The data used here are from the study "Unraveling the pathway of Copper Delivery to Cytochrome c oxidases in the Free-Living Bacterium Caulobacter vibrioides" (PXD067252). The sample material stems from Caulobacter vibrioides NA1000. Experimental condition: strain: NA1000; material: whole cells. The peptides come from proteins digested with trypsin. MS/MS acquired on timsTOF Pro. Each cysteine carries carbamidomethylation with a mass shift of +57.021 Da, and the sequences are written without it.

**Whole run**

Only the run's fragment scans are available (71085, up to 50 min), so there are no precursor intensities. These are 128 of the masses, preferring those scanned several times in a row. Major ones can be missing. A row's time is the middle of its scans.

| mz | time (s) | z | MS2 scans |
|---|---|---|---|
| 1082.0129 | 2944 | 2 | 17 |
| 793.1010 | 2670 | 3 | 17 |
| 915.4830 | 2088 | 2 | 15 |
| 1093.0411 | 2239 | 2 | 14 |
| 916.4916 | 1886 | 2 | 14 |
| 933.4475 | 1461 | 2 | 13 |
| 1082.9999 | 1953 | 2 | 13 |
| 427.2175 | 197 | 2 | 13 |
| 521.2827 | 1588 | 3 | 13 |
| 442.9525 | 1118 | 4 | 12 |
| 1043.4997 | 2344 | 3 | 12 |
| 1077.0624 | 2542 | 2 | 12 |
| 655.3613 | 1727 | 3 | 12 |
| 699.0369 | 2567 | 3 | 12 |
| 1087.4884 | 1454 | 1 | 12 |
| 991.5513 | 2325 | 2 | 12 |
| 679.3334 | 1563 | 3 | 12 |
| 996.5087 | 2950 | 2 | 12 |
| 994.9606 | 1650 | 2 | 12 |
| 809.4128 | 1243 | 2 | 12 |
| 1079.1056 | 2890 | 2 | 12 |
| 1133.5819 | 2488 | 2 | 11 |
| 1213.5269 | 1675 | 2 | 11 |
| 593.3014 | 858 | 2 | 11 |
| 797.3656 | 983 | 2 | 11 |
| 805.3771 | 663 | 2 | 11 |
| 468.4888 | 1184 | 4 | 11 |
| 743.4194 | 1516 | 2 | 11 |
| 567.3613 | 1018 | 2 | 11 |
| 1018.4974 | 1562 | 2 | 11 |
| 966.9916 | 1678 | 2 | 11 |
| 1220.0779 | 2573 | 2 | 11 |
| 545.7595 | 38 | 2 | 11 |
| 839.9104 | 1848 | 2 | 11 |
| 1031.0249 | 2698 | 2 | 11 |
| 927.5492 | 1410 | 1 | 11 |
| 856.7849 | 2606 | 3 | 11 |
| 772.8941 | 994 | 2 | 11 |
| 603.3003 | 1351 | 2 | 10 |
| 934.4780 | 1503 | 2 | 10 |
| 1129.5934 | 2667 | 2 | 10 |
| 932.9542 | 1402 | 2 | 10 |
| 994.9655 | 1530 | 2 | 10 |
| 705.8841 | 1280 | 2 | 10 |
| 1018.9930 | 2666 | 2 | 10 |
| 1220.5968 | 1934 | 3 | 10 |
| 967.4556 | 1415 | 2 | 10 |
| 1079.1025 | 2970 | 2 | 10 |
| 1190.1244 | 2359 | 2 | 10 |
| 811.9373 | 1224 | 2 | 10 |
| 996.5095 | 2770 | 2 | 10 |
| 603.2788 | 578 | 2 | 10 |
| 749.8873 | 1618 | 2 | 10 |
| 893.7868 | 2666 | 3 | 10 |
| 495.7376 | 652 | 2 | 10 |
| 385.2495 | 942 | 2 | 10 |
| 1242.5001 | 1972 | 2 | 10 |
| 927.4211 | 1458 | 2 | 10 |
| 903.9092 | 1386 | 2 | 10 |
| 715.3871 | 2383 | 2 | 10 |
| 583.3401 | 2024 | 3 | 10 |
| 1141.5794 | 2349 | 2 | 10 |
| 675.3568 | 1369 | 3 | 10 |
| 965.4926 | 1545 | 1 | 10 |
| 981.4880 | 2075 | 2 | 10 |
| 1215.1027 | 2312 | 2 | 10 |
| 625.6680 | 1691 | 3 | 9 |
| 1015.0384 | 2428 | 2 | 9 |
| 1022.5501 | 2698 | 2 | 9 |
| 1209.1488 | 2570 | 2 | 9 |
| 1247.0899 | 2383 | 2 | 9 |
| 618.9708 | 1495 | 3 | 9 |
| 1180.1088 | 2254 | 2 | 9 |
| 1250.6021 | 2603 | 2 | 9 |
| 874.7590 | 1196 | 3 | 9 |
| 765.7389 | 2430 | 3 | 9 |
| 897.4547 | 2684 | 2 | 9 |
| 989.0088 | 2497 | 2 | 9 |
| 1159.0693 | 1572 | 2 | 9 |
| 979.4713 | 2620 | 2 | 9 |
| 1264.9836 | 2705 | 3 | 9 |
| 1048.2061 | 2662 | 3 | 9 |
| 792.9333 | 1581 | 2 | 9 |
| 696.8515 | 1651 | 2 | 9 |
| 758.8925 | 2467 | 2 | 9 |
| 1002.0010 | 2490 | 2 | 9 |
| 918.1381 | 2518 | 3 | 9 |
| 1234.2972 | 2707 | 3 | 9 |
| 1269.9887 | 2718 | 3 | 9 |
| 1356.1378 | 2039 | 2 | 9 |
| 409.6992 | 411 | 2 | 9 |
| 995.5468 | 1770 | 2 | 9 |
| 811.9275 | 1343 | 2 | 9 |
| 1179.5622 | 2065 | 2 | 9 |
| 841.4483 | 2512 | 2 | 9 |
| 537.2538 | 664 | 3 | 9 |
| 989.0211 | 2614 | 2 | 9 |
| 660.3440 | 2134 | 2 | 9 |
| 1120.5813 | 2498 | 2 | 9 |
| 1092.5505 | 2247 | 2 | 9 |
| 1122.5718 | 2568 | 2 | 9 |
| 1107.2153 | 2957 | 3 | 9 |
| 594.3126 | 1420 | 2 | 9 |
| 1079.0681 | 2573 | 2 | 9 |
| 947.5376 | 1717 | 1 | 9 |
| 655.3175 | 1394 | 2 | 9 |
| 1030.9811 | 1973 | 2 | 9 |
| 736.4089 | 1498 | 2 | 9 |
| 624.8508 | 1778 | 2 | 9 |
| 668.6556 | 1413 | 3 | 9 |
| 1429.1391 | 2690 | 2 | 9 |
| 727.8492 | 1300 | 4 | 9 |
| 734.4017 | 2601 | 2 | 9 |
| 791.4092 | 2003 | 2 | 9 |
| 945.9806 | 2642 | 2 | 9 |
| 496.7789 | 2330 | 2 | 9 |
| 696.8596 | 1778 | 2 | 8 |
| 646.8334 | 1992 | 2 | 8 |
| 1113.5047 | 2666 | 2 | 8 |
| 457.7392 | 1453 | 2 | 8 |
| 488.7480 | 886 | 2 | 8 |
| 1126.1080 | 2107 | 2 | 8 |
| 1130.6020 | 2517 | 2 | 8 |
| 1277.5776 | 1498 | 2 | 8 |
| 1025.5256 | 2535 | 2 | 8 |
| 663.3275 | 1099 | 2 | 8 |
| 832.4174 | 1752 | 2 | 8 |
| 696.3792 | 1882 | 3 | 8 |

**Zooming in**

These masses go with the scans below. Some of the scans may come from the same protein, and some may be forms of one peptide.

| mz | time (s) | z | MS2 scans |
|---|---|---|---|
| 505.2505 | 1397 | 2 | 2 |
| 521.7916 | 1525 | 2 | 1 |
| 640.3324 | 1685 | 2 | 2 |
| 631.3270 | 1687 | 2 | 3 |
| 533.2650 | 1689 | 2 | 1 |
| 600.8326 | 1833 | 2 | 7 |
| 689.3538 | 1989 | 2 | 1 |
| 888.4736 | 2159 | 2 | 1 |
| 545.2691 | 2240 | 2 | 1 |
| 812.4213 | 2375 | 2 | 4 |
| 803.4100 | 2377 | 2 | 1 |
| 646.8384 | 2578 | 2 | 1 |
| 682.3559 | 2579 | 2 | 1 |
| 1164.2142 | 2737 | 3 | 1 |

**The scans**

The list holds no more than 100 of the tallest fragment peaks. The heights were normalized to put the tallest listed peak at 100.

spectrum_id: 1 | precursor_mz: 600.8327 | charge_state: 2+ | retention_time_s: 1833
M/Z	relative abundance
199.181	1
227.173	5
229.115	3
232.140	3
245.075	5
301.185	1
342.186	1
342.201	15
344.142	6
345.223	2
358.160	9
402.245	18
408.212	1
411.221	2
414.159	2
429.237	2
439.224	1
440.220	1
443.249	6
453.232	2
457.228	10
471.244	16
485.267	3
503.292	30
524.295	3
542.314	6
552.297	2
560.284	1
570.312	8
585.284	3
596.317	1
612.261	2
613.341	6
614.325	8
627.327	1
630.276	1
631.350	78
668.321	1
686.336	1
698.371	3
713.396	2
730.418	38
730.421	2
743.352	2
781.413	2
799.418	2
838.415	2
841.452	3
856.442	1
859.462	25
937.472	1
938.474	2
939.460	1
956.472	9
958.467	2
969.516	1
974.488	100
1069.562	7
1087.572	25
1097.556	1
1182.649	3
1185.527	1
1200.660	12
Peptide candidates:
  ILDEVQTGIGR	near certain, 99%
Matched peaks:
  199.181 a2
  227.173 b2
  229.115 int LD
  232.140 y2
  245.075 int DE
  342.201 b3
  344.142 int DEV
  345.223 y3
  358.160 int LDE
  402.245 y4
  443.249 a4
  453.232 b4-H2O
  457.228 int LDEV
  471.244 b4
  503.292 y5
  542.314 a5
  552.297 b5-H2O
  570.312 b5
  613.341 y6-H2O
  614.325 y6-NH3
  631.350 y6
  698.371 b6
  713.396 y7-NH3
  730.421 y7
  781.413 b7-H2O
  799.418 b7
  841.452 y8-H2O
  856.442 b8
  859.462 y8
  956.472 y9-H2O
  969.516 b9
  974.488 y9
  1069.562 y10-H2O
  1087.572 y10
  1200.660 prec

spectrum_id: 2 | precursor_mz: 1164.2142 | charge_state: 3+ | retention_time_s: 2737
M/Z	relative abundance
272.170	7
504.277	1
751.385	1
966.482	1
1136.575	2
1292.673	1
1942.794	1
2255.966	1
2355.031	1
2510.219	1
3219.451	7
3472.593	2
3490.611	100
Peptide candidates:
  GEGCWLYDQDGRDYLDLAAGVAVNTLGHGDPR	toss-up, 60%
  something else	toss-up, 40%
Matched peaks:
  272.170 y2
  751.385 y7
  966.482 y9
  1136.575 y11
  1292.673 y13
  2255.966 b20
  2355.031 b21
  2510.219 y24
  3219.451 b30
  3490.611 prec

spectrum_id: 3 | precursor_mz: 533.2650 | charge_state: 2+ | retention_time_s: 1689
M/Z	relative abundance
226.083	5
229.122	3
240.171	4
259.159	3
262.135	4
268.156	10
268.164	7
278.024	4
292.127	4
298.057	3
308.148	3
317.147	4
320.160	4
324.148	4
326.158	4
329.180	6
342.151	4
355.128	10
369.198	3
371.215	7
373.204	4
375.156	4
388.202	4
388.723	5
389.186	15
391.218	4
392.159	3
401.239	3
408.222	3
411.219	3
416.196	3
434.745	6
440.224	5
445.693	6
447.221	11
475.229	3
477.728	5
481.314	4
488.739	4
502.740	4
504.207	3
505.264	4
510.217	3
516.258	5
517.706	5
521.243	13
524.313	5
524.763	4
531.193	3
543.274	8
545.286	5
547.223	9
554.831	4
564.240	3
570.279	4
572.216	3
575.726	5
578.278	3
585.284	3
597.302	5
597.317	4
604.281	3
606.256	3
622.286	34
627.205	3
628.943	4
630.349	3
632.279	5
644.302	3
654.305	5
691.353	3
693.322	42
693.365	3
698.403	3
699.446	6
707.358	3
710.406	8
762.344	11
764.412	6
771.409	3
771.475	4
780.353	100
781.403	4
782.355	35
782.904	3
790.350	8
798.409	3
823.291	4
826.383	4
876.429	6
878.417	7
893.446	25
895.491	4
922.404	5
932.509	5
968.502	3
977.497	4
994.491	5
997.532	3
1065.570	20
Peptide candidates:
  ATISATDQMK	near certain, 99%
Matched peaks:
  268.164 b3-H2O
  373.204 b4
  388.202 y3-H2O
  389.186 y3-NH3
  447.221 y8++
  488.739 y9-H2O++
  504.207 y4-NH3
  521.243 y4
  524.763 prec-NH3++
  545.286 b6
  604.281 y5-H2O
  622.286 y5
  693.322 y6
  762.344 y7-H2O
  780.353 y7
  876.429 y8-NH3
  893.446 y8
  994.491 y9

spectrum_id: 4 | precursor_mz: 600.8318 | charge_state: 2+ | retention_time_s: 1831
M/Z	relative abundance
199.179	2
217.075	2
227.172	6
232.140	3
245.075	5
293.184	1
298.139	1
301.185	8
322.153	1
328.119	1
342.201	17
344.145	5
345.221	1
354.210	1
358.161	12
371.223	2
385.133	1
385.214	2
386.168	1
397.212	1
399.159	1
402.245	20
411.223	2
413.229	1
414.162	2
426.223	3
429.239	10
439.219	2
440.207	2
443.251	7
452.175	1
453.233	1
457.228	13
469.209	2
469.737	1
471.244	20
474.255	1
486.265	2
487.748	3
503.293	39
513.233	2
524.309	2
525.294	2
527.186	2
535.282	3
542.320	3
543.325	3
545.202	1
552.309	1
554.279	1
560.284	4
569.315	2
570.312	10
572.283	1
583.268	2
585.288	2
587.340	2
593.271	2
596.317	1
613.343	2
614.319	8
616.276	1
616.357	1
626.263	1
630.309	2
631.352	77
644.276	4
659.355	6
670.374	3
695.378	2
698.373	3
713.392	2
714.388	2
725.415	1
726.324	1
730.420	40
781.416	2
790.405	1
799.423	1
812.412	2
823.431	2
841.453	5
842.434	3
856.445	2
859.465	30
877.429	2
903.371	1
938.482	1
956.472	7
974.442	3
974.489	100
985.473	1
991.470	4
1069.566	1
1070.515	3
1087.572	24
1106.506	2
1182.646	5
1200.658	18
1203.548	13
Same precursor as scan 1 and at about the same time. The peaks in common include that scan's y3, y4, y5, y6, y7, y8, y9 and y10.
Peptide candidates:
  ILDEVQTGIGR	near certain, 99%
Matched peaks:
  199.179 a2
  227.172 b2
  232.140 y2
  245.075 int DE
  342.201 b3
  344.145 int DEV
  345.221 y3
  358.161 int LDE
  385.214 y4-NH3
  402.245 y4
  443.251 a4
  453.233 b4-H2O
  457.228 int LDEV
  471.244 b4
  486.265 y5-NH3
  487.748 y9++
  503.293 y5
  535.282 y10-H2O++
  542.320 a5
  570.312 b5
  613.343 y6-H2O
  614.319 y6-NH3
  631.352 y6
  670.374 a6
  698.373 b6
  713.392 y7-NH3
  730.420 y7
  781.416 b7-H2O
  799.423 b7
  841.453 y8-H2O
  842.434 y8-NH3
  856.445 b8
  859.465 y8
  956.472 y9-H2O
  974.489 y9
  1069.566 y10-H2O
  1087.572 y10
  1200.658 prec

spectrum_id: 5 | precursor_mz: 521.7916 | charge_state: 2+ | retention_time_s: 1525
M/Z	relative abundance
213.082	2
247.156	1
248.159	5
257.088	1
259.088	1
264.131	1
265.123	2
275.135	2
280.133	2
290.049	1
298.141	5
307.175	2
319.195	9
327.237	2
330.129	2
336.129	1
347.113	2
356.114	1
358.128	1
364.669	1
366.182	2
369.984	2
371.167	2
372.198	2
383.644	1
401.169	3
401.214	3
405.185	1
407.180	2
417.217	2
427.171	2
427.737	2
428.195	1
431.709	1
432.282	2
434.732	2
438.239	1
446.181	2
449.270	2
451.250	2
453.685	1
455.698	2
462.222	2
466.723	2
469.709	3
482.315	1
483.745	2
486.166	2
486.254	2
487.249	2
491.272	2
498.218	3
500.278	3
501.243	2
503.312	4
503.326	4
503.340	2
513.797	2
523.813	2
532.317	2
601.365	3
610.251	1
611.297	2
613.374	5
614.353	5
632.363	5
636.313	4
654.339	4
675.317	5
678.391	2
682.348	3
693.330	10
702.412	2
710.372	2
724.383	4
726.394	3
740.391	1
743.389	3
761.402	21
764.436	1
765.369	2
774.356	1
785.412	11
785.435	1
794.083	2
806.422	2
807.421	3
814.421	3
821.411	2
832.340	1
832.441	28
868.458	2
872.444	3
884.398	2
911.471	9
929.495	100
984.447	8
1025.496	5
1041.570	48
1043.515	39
Peptide candidates:
  LPAQ[Deamidated]EALATK	near certain, 99%
Matched peaks:
  248.159 y2
  298.141 int PAQ[Deamidated]
  319.195 y3
  330.129 int AQ[Deamidated]E
  372.198 y7-H2O++
  401.169 int AQ[Deamidated]EA
  432.282 y4
  498.218 int PAQ[Deamidated]EA
  503.326 y5
  611.297 b6
  614.353 y6-H2O
  632.363 y6
  724.383 b7
  743.389 y7-H2O
  761.402 y7
  814.421 y8-H2O
  832.441 y8
  911.471 y9-H2O
  929.495 y9

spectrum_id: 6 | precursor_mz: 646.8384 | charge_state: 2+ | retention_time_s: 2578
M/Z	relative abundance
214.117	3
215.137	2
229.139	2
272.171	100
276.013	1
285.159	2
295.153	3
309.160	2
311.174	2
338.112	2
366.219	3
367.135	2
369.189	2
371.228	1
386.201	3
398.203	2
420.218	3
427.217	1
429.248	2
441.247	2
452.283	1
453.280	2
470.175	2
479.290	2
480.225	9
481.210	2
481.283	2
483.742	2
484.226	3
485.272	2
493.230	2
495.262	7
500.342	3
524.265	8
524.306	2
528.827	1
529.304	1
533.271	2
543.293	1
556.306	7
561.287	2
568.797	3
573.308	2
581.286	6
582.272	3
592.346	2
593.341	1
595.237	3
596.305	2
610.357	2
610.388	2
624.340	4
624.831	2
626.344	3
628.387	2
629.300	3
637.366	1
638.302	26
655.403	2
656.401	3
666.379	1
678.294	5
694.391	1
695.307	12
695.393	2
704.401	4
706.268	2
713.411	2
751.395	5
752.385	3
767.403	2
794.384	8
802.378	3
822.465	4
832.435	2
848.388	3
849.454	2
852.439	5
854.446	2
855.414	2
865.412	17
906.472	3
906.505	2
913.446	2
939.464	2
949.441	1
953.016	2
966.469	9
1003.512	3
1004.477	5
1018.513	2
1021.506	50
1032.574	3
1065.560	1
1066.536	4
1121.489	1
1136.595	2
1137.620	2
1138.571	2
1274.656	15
Peptide candidates:
  GVAVNTLGHGDPR	near certain, 99%
Matched peaks:
  215.137 int TL
  272.171 y2
  285.159 int AVN
  367.135 int GHGD
  369.189 y3-H2O
  386.201 int AVNT
  441.247 b5
  483.742 y9++
  524.265 y10-H2O++
  533.271 y10++
  568.797 y11++
  581.286 y5
  637.366 b7-H2O
  638.302 y6
  694.391 b8-H2O
  751.395 y7
  832.435 b9-NH3
  849.454 b9
  852.439 y8
  906.472 b10
  949.441 y9-NH3
  966.469 y9
  1003.512 b11-H2O
  1004.477 b11-NH3
  1021.506 b11
  1065.560 y10
  1136.595 y11

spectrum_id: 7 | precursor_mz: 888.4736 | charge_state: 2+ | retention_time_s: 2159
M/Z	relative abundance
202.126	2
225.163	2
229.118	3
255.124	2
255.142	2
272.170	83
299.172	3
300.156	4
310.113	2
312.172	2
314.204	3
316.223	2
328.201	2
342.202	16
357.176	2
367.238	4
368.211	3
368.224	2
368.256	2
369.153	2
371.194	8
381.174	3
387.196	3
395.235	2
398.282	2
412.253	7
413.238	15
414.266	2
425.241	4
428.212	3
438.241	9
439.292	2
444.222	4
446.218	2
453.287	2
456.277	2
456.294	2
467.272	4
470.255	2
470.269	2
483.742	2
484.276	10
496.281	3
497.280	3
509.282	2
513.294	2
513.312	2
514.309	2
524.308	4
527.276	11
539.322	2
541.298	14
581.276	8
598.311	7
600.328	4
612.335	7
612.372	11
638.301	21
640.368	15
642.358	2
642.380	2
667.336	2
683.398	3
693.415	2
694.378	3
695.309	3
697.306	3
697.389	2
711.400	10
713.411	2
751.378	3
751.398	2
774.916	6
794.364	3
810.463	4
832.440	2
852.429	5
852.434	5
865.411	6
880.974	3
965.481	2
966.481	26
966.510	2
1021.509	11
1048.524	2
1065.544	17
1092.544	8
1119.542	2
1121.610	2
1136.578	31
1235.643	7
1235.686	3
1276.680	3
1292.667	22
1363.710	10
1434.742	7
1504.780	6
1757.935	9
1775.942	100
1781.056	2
Compared with scan 6, this peptide measures about 483.27 Da heavier. The peaks in common include scan 6's y5, y6, y7, y8, y9, y9++, y10 and y11. Moved by the same mass: that scan's b11 to 1504.780 (b16 here).
Peptide candidates:
  LDLAAGVAVNTLGHGDPR	near certain, 99%
Matched peaks:
  229.118 b2
  255.142 y2-NH3
  272.170 y2
  299.172 int AAGV
  300.156 int DLA
  310.113 int HGD
  314.204 a3
  342.202 b3
  371.194 int DLAA
  387.196 y3
  395.235 b4-H2O
  413.238 b4
  444.222 y4
  483.742 y9++
  484.276 b5
  541.298 b6
  581.276 y5
  612.372 a7
  638.301 y6
  640.368 b7
  711.400 b8
  751.378 y7
  810.463 b9
  852.434 y8
  966.481 y9
  1048.524 y10-NH3
  1065.544 y10
  1119.542 y11-NH3
  1121.610 b12-NH3
  1136.578 y11
  1235.643 y12
  1292.667 y13
  1363.710 y14
  1434.742 y15
  1504.780 b16
  1775.942 prec

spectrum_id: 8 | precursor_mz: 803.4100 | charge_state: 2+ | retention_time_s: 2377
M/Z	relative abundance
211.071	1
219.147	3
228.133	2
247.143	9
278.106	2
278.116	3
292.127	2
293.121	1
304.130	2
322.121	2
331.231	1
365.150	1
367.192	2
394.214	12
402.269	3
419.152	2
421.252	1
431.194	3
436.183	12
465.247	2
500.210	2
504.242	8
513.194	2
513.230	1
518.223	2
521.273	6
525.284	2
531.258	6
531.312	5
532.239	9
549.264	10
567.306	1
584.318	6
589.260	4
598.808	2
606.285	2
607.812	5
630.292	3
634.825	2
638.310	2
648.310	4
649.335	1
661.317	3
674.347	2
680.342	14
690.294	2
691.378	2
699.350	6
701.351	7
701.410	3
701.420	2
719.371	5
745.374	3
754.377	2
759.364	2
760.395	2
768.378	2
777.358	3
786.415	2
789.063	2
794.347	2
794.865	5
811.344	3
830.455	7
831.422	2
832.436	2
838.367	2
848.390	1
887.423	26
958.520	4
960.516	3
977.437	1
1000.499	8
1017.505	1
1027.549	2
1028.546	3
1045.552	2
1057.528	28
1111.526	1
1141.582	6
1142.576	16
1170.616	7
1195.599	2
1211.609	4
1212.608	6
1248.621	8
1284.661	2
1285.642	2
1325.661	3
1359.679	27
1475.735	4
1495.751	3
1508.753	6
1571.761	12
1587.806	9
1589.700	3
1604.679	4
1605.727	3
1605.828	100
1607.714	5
Peptide candidates:
  VFFANS[Dehydrated]GAEAVEAAIK	likely, 80%
  something else	long shot, 20%
Matched peaks:
  219.147 a2
  247.143 b2
  331.231 y3
  394.214 b3
  402.269 y4
  465.247 b4
  531.312 y5
  630.292 b6-H2O
  648.310 b6
  680.342 y14++
  701.420 y7
  745.374 y15-NH3++
  830.455 y8
  958.520 y10
  1027.549 y11
  1141.582 y12
  1195.599 y13-NH3
  1212.608 y13
  1359.679 y14
  1605.828 prec

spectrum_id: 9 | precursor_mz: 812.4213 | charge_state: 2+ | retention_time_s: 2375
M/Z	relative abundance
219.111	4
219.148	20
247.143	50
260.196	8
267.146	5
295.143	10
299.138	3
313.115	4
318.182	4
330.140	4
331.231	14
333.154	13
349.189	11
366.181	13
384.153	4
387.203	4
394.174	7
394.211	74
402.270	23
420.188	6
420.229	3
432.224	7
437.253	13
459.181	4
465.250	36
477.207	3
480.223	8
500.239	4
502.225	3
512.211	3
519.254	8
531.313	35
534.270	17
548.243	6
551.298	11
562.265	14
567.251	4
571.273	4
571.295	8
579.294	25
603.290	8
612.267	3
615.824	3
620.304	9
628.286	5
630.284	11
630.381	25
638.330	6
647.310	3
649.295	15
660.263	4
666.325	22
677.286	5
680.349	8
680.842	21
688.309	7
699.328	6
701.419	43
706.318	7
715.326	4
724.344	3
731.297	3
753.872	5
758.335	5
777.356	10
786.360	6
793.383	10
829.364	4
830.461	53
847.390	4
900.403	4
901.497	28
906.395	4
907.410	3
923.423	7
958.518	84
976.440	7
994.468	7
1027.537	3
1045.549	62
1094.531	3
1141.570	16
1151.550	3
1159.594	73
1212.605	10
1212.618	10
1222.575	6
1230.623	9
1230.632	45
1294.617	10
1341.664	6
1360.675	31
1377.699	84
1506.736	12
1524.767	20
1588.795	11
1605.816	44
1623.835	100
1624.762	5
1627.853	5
Peptide candidates:
  VFFANSGAEAVEAAIK	near certain, 99%
Matched peaks:
  219.111 int FA
  219.148 a2
  247.143 b2
  260.196 y2
  267.146 int FF-CO
  295.143 int FF
  330.140 int ANSG
  331.231 y3
  333.154 int FAN
  366.181 int FFA
  394.211 b3
  402.270 y4
  420.188 int FANS
  437.253 a4
  465.250 b4
  480.223 int FFAN
  531.313 y5
  551.298 a5
  562.265 b5-NH3
  571.295 y12-H2O++
  579.294 b5
  615.824 y13++
  630.381 y6
  638.330 a6
  649.295 b6-NH3
  666.325 b6
  680.349 y14-H2O++
  680.842 y14-NH3++
  701.419 y7
  706.318 b7-NH3
  777.356 b8-NH3
  830.461 y8
  901.497 y9
  906.395 b9-NH3
  923.423 b9
  958.518 y10
  994.468 b10
  1027.537 y11-H2O
  1045.549 y11
  1159.594 y12
  1212.618 y13-H2O
  1222.575 b12
  1230.632 y13
  1360.675 y14-NH3
  1377.699 y14
  1524.767 y15
  1623.835 prec

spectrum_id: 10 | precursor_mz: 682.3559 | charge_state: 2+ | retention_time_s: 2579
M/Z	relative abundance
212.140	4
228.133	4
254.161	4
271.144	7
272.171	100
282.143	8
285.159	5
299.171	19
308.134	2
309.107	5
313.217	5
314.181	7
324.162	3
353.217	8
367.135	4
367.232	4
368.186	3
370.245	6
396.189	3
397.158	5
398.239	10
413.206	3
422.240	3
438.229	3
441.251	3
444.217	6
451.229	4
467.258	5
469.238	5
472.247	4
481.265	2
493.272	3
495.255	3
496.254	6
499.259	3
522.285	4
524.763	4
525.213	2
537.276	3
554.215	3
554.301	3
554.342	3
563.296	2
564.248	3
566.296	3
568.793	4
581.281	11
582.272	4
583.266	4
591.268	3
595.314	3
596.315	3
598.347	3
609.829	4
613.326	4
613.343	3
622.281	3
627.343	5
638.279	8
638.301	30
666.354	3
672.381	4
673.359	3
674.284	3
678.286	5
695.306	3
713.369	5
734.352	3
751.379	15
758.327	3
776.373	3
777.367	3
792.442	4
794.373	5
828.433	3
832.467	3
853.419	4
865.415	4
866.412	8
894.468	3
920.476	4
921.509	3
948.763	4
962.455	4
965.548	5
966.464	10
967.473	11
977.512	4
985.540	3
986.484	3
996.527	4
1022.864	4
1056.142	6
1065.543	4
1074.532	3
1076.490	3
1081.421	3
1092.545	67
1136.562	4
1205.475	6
Relative to scan 6, the neutral mass is about 71.04 Da heavier. The peaks in common include scan 6's y2, y5, y6, y7, y9, y10 and y11++. Moved by the same mass: that scan's b10 to 977.512 (b11 here), b11 to 1092.545 (b12 here).
Peptide candidates:
  AGVAVNTLGHGDPR	near certain, 99%
Matched peaks:
  228.133 b3
  254.161 y2-H2O
  272.171 y2
  299.171 b4
  367.135 int GHGD
  370.245 a5
  398.239 b5
  444.217 y4
  495.255 b6-NH3
  524.763 y10-NH3++
  564.248 y5-NH3
  568.793 y11++
  581.281 y5
  595.314 b7-H2O
  596.315 b7-NH3
  613.326 b7
  638.301 y6
  673.359 prec-H2O++
  734.352 y7-NH3
  751.379 y7
  966.464 y9
  967.473 y9 isotope
  977.512 b11
  1065.543 y10
  1074.532 b12-H2O
  1092.545 b12
  1136.562 y11

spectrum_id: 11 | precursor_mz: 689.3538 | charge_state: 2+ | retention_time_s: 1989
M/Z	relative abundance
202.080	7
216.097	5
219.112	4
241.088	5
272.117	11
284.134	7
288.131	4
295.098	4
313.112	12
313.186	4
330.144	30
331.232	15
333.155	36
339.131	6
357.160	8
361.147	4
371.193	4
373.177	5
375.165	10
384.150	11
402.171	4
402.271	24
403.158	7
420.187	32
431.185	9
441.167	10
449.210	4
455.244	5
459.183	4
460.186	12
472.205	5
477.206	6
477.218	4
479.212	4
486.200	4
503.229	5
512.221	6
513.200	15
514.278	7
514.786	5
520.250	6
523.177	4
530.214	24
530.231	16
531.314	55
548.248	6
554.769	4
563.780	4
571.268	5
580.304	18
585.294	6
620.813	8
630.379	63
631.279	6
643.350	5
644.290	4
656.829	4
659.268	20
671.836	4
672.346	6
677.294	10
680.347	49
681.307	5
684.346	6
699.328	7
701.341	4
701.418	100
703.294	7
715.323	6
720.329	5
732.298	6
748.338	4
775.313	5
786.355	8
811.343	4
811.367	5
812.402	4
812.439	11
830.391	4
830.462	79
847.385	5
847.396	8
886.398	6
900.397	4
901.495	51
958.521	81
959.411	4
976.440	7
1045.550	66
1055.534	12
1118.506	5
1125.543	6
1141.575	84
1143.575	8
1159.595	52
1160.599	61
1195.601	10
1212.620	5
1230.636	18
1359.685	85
Against scan 9, this peptide measures about 246.13 Da lighter. The peaks in common include scan 9's y6, y7, y8, y9, y10, y11, y12 and y13. Shifted by that mass: that scan's b4 to 219.112 (b2 here), b5 to 333.155 (b3 here), b6 to 420.187 (b4 here), b9 to 677.294 (b7 here), b10 to 748.338 (b8 here).
Peptide candidates:
  FANSGAEAVEAAIK	near certain, 99%
Matched peaks:
  216.097 int SGA
  219.112 b2
  331.232 y3
  333.155 b3
  371.193 int AEAV
  402.171 b4-H2O
  402.271 y4
  403.158 b4-NH3
  420.187 b4
  460.186 b5-NH3
  477.206 b5
  514.278 y5-NH3
  520.250 a6
  530.231 b6-H2O
  531.314 y5
  548.248 b6
  580.304 y12++
  630.379 y6
  659.268 b7-H2O
  677.294 b7
  680.347 prec-H2O++
  701.418 y7
  720.329 a8
  748.338 b8
  812.439 y8-H2O
  830.462 y8
  847.396 b9
  901.495 y9
  958.521 y10
  959.411 b10-NH3
  976.440 b10
  1045.550 y11
  1118.506 b12
  1141.575 y12-H2O
  1159.595 y12
  1160.599 y12 isotope
  1212.620 y13-H2O
  1230.636 y13

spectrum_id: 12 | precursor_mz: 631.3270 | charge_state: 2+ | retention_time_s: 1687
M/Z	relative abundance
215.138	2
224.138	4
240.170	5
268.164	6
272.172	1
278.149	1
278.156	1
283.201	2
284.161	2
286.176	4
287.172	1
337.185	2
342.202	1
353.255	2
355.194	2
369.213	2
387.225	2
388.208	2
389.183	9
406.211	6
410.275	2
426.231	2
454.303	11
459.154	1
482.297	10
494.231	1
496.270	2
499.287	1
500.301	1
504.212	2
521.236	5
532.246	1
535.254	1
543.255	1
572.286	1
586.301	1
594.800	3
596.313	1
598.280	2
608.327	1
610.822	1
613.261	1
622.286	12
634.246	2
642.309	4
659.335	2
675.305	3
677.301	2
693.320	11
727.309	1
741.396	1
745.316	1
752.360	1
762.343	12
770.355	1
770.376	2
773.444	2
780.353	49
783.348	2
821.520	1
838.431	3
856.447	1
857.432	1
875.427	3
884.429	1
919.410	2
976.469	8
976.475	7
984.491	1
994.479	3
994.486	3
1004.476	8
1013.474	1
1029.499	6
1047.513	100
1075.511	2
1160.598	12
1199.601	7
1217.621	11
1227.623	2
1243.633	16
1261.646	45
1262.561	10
Against scan 3, this peptide measures about 196.12 Da heavier. The peaks in common include scan 3's y4, y5 and y6. Shifted by that mass: that scan's y7 to 976.475 (y9 here).
Peptide candidates:
  TLATIS[Dehydrated]ATDQMK	very likely, 90%
Matched peaks:
  215.138 b2
  268.164 b3-H2O
  278.156 y2
  284.161 int TIS[Dehydrated]
  286.176 b3
  355.194 int ATIS[Dehydrated]
  369.213 b4-H2O
  387.225 b4
  389.183 y3-NH3
  406.211 y3
  482.297 b5-H2O
  500.301 b5
  504.212 y4-NH3
  521.236 y4
  572.286 y11-NH3++
  622.286 y5
  675.305 y6-H2O
  693.320 y6
  745.316 y7-NH3
  762.343 y7
  838.431 b9-H2O
  856.447 b9
  875.427 y8
  976.475 y9
  984.491 b10
  1029.499 y10-H2O
  1047.513 y10
  1160.598 y11
  1261.646 prec

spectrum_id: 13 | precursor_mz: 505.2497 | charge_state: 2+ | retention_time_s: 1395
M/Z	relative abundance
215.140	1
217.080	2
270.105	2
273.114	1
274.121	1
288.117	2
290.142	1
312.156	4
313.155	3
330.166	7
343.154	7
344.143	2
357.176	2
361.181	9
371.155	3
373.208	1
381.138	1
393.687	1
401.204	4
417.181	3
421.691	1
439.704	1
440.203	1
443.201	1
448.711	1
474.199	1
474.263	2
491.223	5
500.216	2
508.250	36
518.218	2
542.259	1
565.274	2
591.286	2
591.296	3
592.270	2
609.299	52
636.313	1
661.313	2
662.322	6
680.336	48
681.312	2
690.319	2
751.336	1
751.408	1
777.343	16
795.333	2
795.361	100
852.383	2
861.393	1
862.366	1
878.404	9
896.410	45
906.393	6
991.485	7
Peptide candidates:
  LTDATFADR	near certain, 99%
Matched peaks:
  215.140 b2
  217.080 int TD
  288.117 int TDA
  290.142 y2
  312.156 b3-H2O
  330.166 b3
  361.181 y3
  373.208 a4
  401.204 b4
  439.704 y8-H2O++
  440.203 y8-H2O++ isotope
  448.711 y8++
  491.223 y4-NH3
  508.250 y4
  591.286 y5-H2O
  592.270 y5-NH3
  609.299 y5
  662.322 y6-H2O
  680.336 y6
  777.343 y7-H2O
  795.361 y7
  878.404 y8-H2O
  896.410 y8

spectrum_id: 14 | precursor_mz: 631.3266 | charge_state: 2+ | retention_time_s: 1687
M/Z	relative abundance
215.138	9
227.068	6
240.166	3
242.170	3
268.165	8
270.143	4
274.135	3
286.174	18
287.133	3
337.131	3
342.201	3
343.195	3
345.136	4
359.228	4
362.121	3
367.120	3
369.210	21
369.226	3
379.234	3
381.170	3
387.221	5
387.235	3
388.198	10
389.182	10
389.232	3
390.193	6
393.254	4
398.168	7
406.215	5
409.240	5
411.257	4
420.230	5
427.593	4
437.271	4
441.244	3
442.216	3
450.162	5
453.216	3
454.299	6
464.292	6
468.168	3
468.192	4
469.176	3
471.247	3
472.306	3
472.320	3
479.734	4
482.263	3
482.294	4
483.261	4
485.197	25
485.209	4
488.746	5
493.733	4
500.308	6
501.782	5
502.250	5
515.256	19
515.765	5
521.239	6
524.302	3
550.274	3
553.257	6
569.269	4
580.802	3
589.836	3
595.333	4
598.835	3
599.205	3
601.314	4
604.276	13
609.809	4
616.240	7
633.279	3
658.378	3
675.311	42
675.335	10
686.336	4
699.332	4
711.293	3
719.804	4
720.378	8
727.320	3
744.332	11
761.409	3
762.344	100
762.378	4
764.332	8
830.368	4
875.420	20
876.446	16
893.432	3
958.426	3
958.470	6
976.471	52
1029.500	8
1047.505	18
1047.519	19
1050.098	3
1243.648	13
Same precursor as scan 12 and at about the same time. A modification may sit on another residue here, which would move the fragments between the two sites. Recurring here: that scan's b4, b5, y3, y4, y7, y8, y9 and y10.
Peptide candidates:
  TLATISAT[Dehydrated]DQMK	very likely, 90%
Matched peaks:
  215.138 b2
  268.165 b3-H2O
  286.174 b3
  359.228 a4
  369.210 b4-H2O
  387.221 b4
  388.198 y3-H2O
  389.182 y3-NH3
  398.168 int AT[Dehydrated]DQ
  406.215 y3
  479.734 y9-H2O++
  482.294 b5-H2O
  488.746 y9++
  500.308 b5
  515.256 y10-H2O++
  521.239 y4
  580.802 y11++
  604.276 y5
  658.378 b7
  675.311 y6
  744.332 y7-H2O
  762.344 y7
  875.420 y8
  958.470 y9-H2O
  976.471 y9
  1029.500 y10-H2O
  1047.519 y10

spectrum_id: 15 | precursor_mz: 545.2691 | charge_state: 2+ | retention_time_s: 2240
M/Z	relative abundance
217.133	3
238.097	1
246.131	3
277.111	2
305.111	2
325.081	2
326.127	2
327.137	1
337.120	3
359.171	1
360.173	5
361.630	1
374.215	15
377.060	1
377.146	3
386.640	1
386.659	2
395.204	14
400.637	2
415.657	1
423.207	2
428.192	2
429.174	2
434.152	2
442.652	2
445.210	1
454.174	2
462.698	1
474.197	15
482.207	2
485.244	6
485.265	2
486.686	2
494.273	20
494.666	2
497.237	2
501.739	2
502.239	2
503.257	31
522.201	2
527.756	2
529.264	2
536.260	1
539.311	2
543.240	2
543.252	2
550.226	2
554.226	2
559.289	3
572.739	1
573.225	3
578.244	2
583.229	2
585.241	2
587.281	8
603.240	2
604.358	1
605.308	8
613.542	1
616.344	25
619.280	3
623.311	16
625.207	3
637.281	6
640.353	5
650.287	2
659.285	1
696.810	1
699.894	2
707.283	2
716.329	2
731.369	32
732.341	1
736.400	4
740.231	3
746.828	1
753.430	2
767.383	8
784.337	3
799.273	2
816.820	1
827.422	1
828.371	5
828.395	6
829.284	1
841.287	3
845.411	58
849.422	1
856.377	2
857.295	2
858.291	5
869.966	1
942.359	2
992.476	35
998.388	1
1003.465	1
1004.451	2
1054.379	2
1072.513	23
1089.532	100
Peptide candidates:
  PFNDIEGAAR	near certain, 99%
Matched peaks:
  217.133 a2
  359.171 b3
  374.215 y4
  377.146 int FND
  423.207 y8++
  474.197 b4
  485.244 y5-H2O
  503.257 y5
  536.260 prec-H2O++
  559.289 a5
  587.281 b5
  616.344 y6
  716.329 b6
  731.369 y7
  845.411 y8
  992.476 y9
  1089.532 prec

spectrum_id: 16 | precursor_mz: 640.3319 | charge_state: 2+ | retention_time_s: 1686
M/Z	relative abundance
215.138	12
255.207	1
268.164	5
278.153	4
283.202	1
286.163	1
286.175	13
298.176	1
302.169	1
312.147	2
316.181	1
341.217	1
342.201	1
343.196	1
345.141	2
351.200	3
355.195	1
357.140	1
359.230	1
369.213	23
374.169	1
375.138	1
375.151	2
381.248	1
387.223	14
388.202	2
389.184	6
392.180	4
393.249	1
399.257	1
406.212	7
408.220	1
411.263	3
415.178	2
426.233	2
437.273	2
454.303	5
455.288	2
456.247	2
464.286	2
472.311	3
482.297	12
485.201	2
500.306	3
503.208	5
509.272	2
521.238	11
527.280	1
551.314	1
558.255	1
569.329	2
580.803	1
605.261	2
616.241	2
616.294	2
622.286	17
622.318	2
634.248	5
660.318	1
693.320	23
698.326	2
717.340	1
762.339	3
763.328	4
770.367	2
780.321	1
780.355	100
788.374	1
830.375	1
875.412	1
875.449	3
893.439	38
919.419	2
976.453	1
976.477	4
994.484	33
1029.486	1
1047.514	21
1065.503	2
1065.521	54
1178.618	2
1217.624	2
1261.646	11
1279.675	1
Compared with scan 12, the neutral mass is about 18.01 Da heavier. Recurring here: scan 12's b3, b4, b5, y2, y3, y4, y5 and y6. Shifted by that mass: that scan's y7 to 780.355, y8 to 893.439, y9 to 994.484, y10 to 1065.521, y11 to 1178.618.
Peptide candidates:
  TLATISATDQMK	near certain, 99%
Matched peaks:
  215.138 b2
  268.164 b3-H2O
  278.153 y2
  286.175 b3
  302.169 int TIS
  345.141 int TDQ
  359.230 a4
  369.213 b4-H2O
  375.151 int SATD
  387.223 b4
  388.202 y3-H2O
  389.184 y3-NH3
  399.257 int LATI
  406.212 y3
  472.311 a5
  482.297 b5-H2O
  500.306 b5
  521.238 y4
  569.329 b6-H2O
  580.803 y11-H2O++
  605.261 y5-NH3
  622.286 y5
  693.320 y6
  762.339 y7-H2O
  763.328 y7-NH3
  780.355 y7
  893.439 y8
  976.477 y9-H2O
  994.484 y9
  1047.514 y10-H2O
  1065.521 y10
  1178.618 y11

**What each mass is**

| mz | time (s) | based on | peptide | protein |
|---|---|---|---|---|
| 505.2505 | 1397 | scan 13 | LTDATFADR | argD1 |
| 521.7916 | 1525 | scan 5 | LPAQ[Deamidated]EALATK | argD1 |
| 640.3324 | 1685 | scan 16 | TLATISATDQMK | argD1 |
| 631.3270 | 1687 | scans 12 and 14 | TLATISAT[Dehydrated]DQMK | argD1 |
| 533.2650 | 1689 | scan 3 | ATISATDQMK | argD1 |
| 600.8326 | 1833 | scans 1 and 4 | ILDEVQTGIGR | argD1 |
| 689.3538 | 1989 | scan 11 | FANSGAEAVEAAIK | argD1 |
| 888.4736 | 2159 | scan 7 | LDLAAGVAVNTLGHGDPR | argD1 |
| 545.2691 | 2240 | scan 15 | PFNDIEGAAR | argD1 |
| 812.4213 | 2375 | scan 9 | VFFANSGAEAVEAAIK | argD1 |
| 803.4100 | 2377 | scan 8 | VFFANS[Dehydrated]GAEAVEAAIK (uncertain) | argD1, if the peptide is right |
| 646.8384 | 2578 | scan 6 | GVAVNTLGHGDPR | argD1 |
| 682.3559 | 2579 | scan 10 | AGVAVNTLGHGDPR | argD1 |
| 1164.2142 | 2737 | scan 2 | GEGCWLYDQDGRDYLDLAAGVAVNTLGHGDPR (uncertain) | argD1, if the peptide is right |

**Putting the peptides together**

- Scans 1, 3, 4, 5, 6, 7, 9, 10, 11, 12, 13, 14, 15 and 16: 11 peptides of Acetylornithine aminotransferase 1 (argD1, Q9AAL3). These scans cover residues 32-49, 70-104, 132-143, 159-168 and 211-221 of its 392 residues. Scans 2 and 8 may belong here too.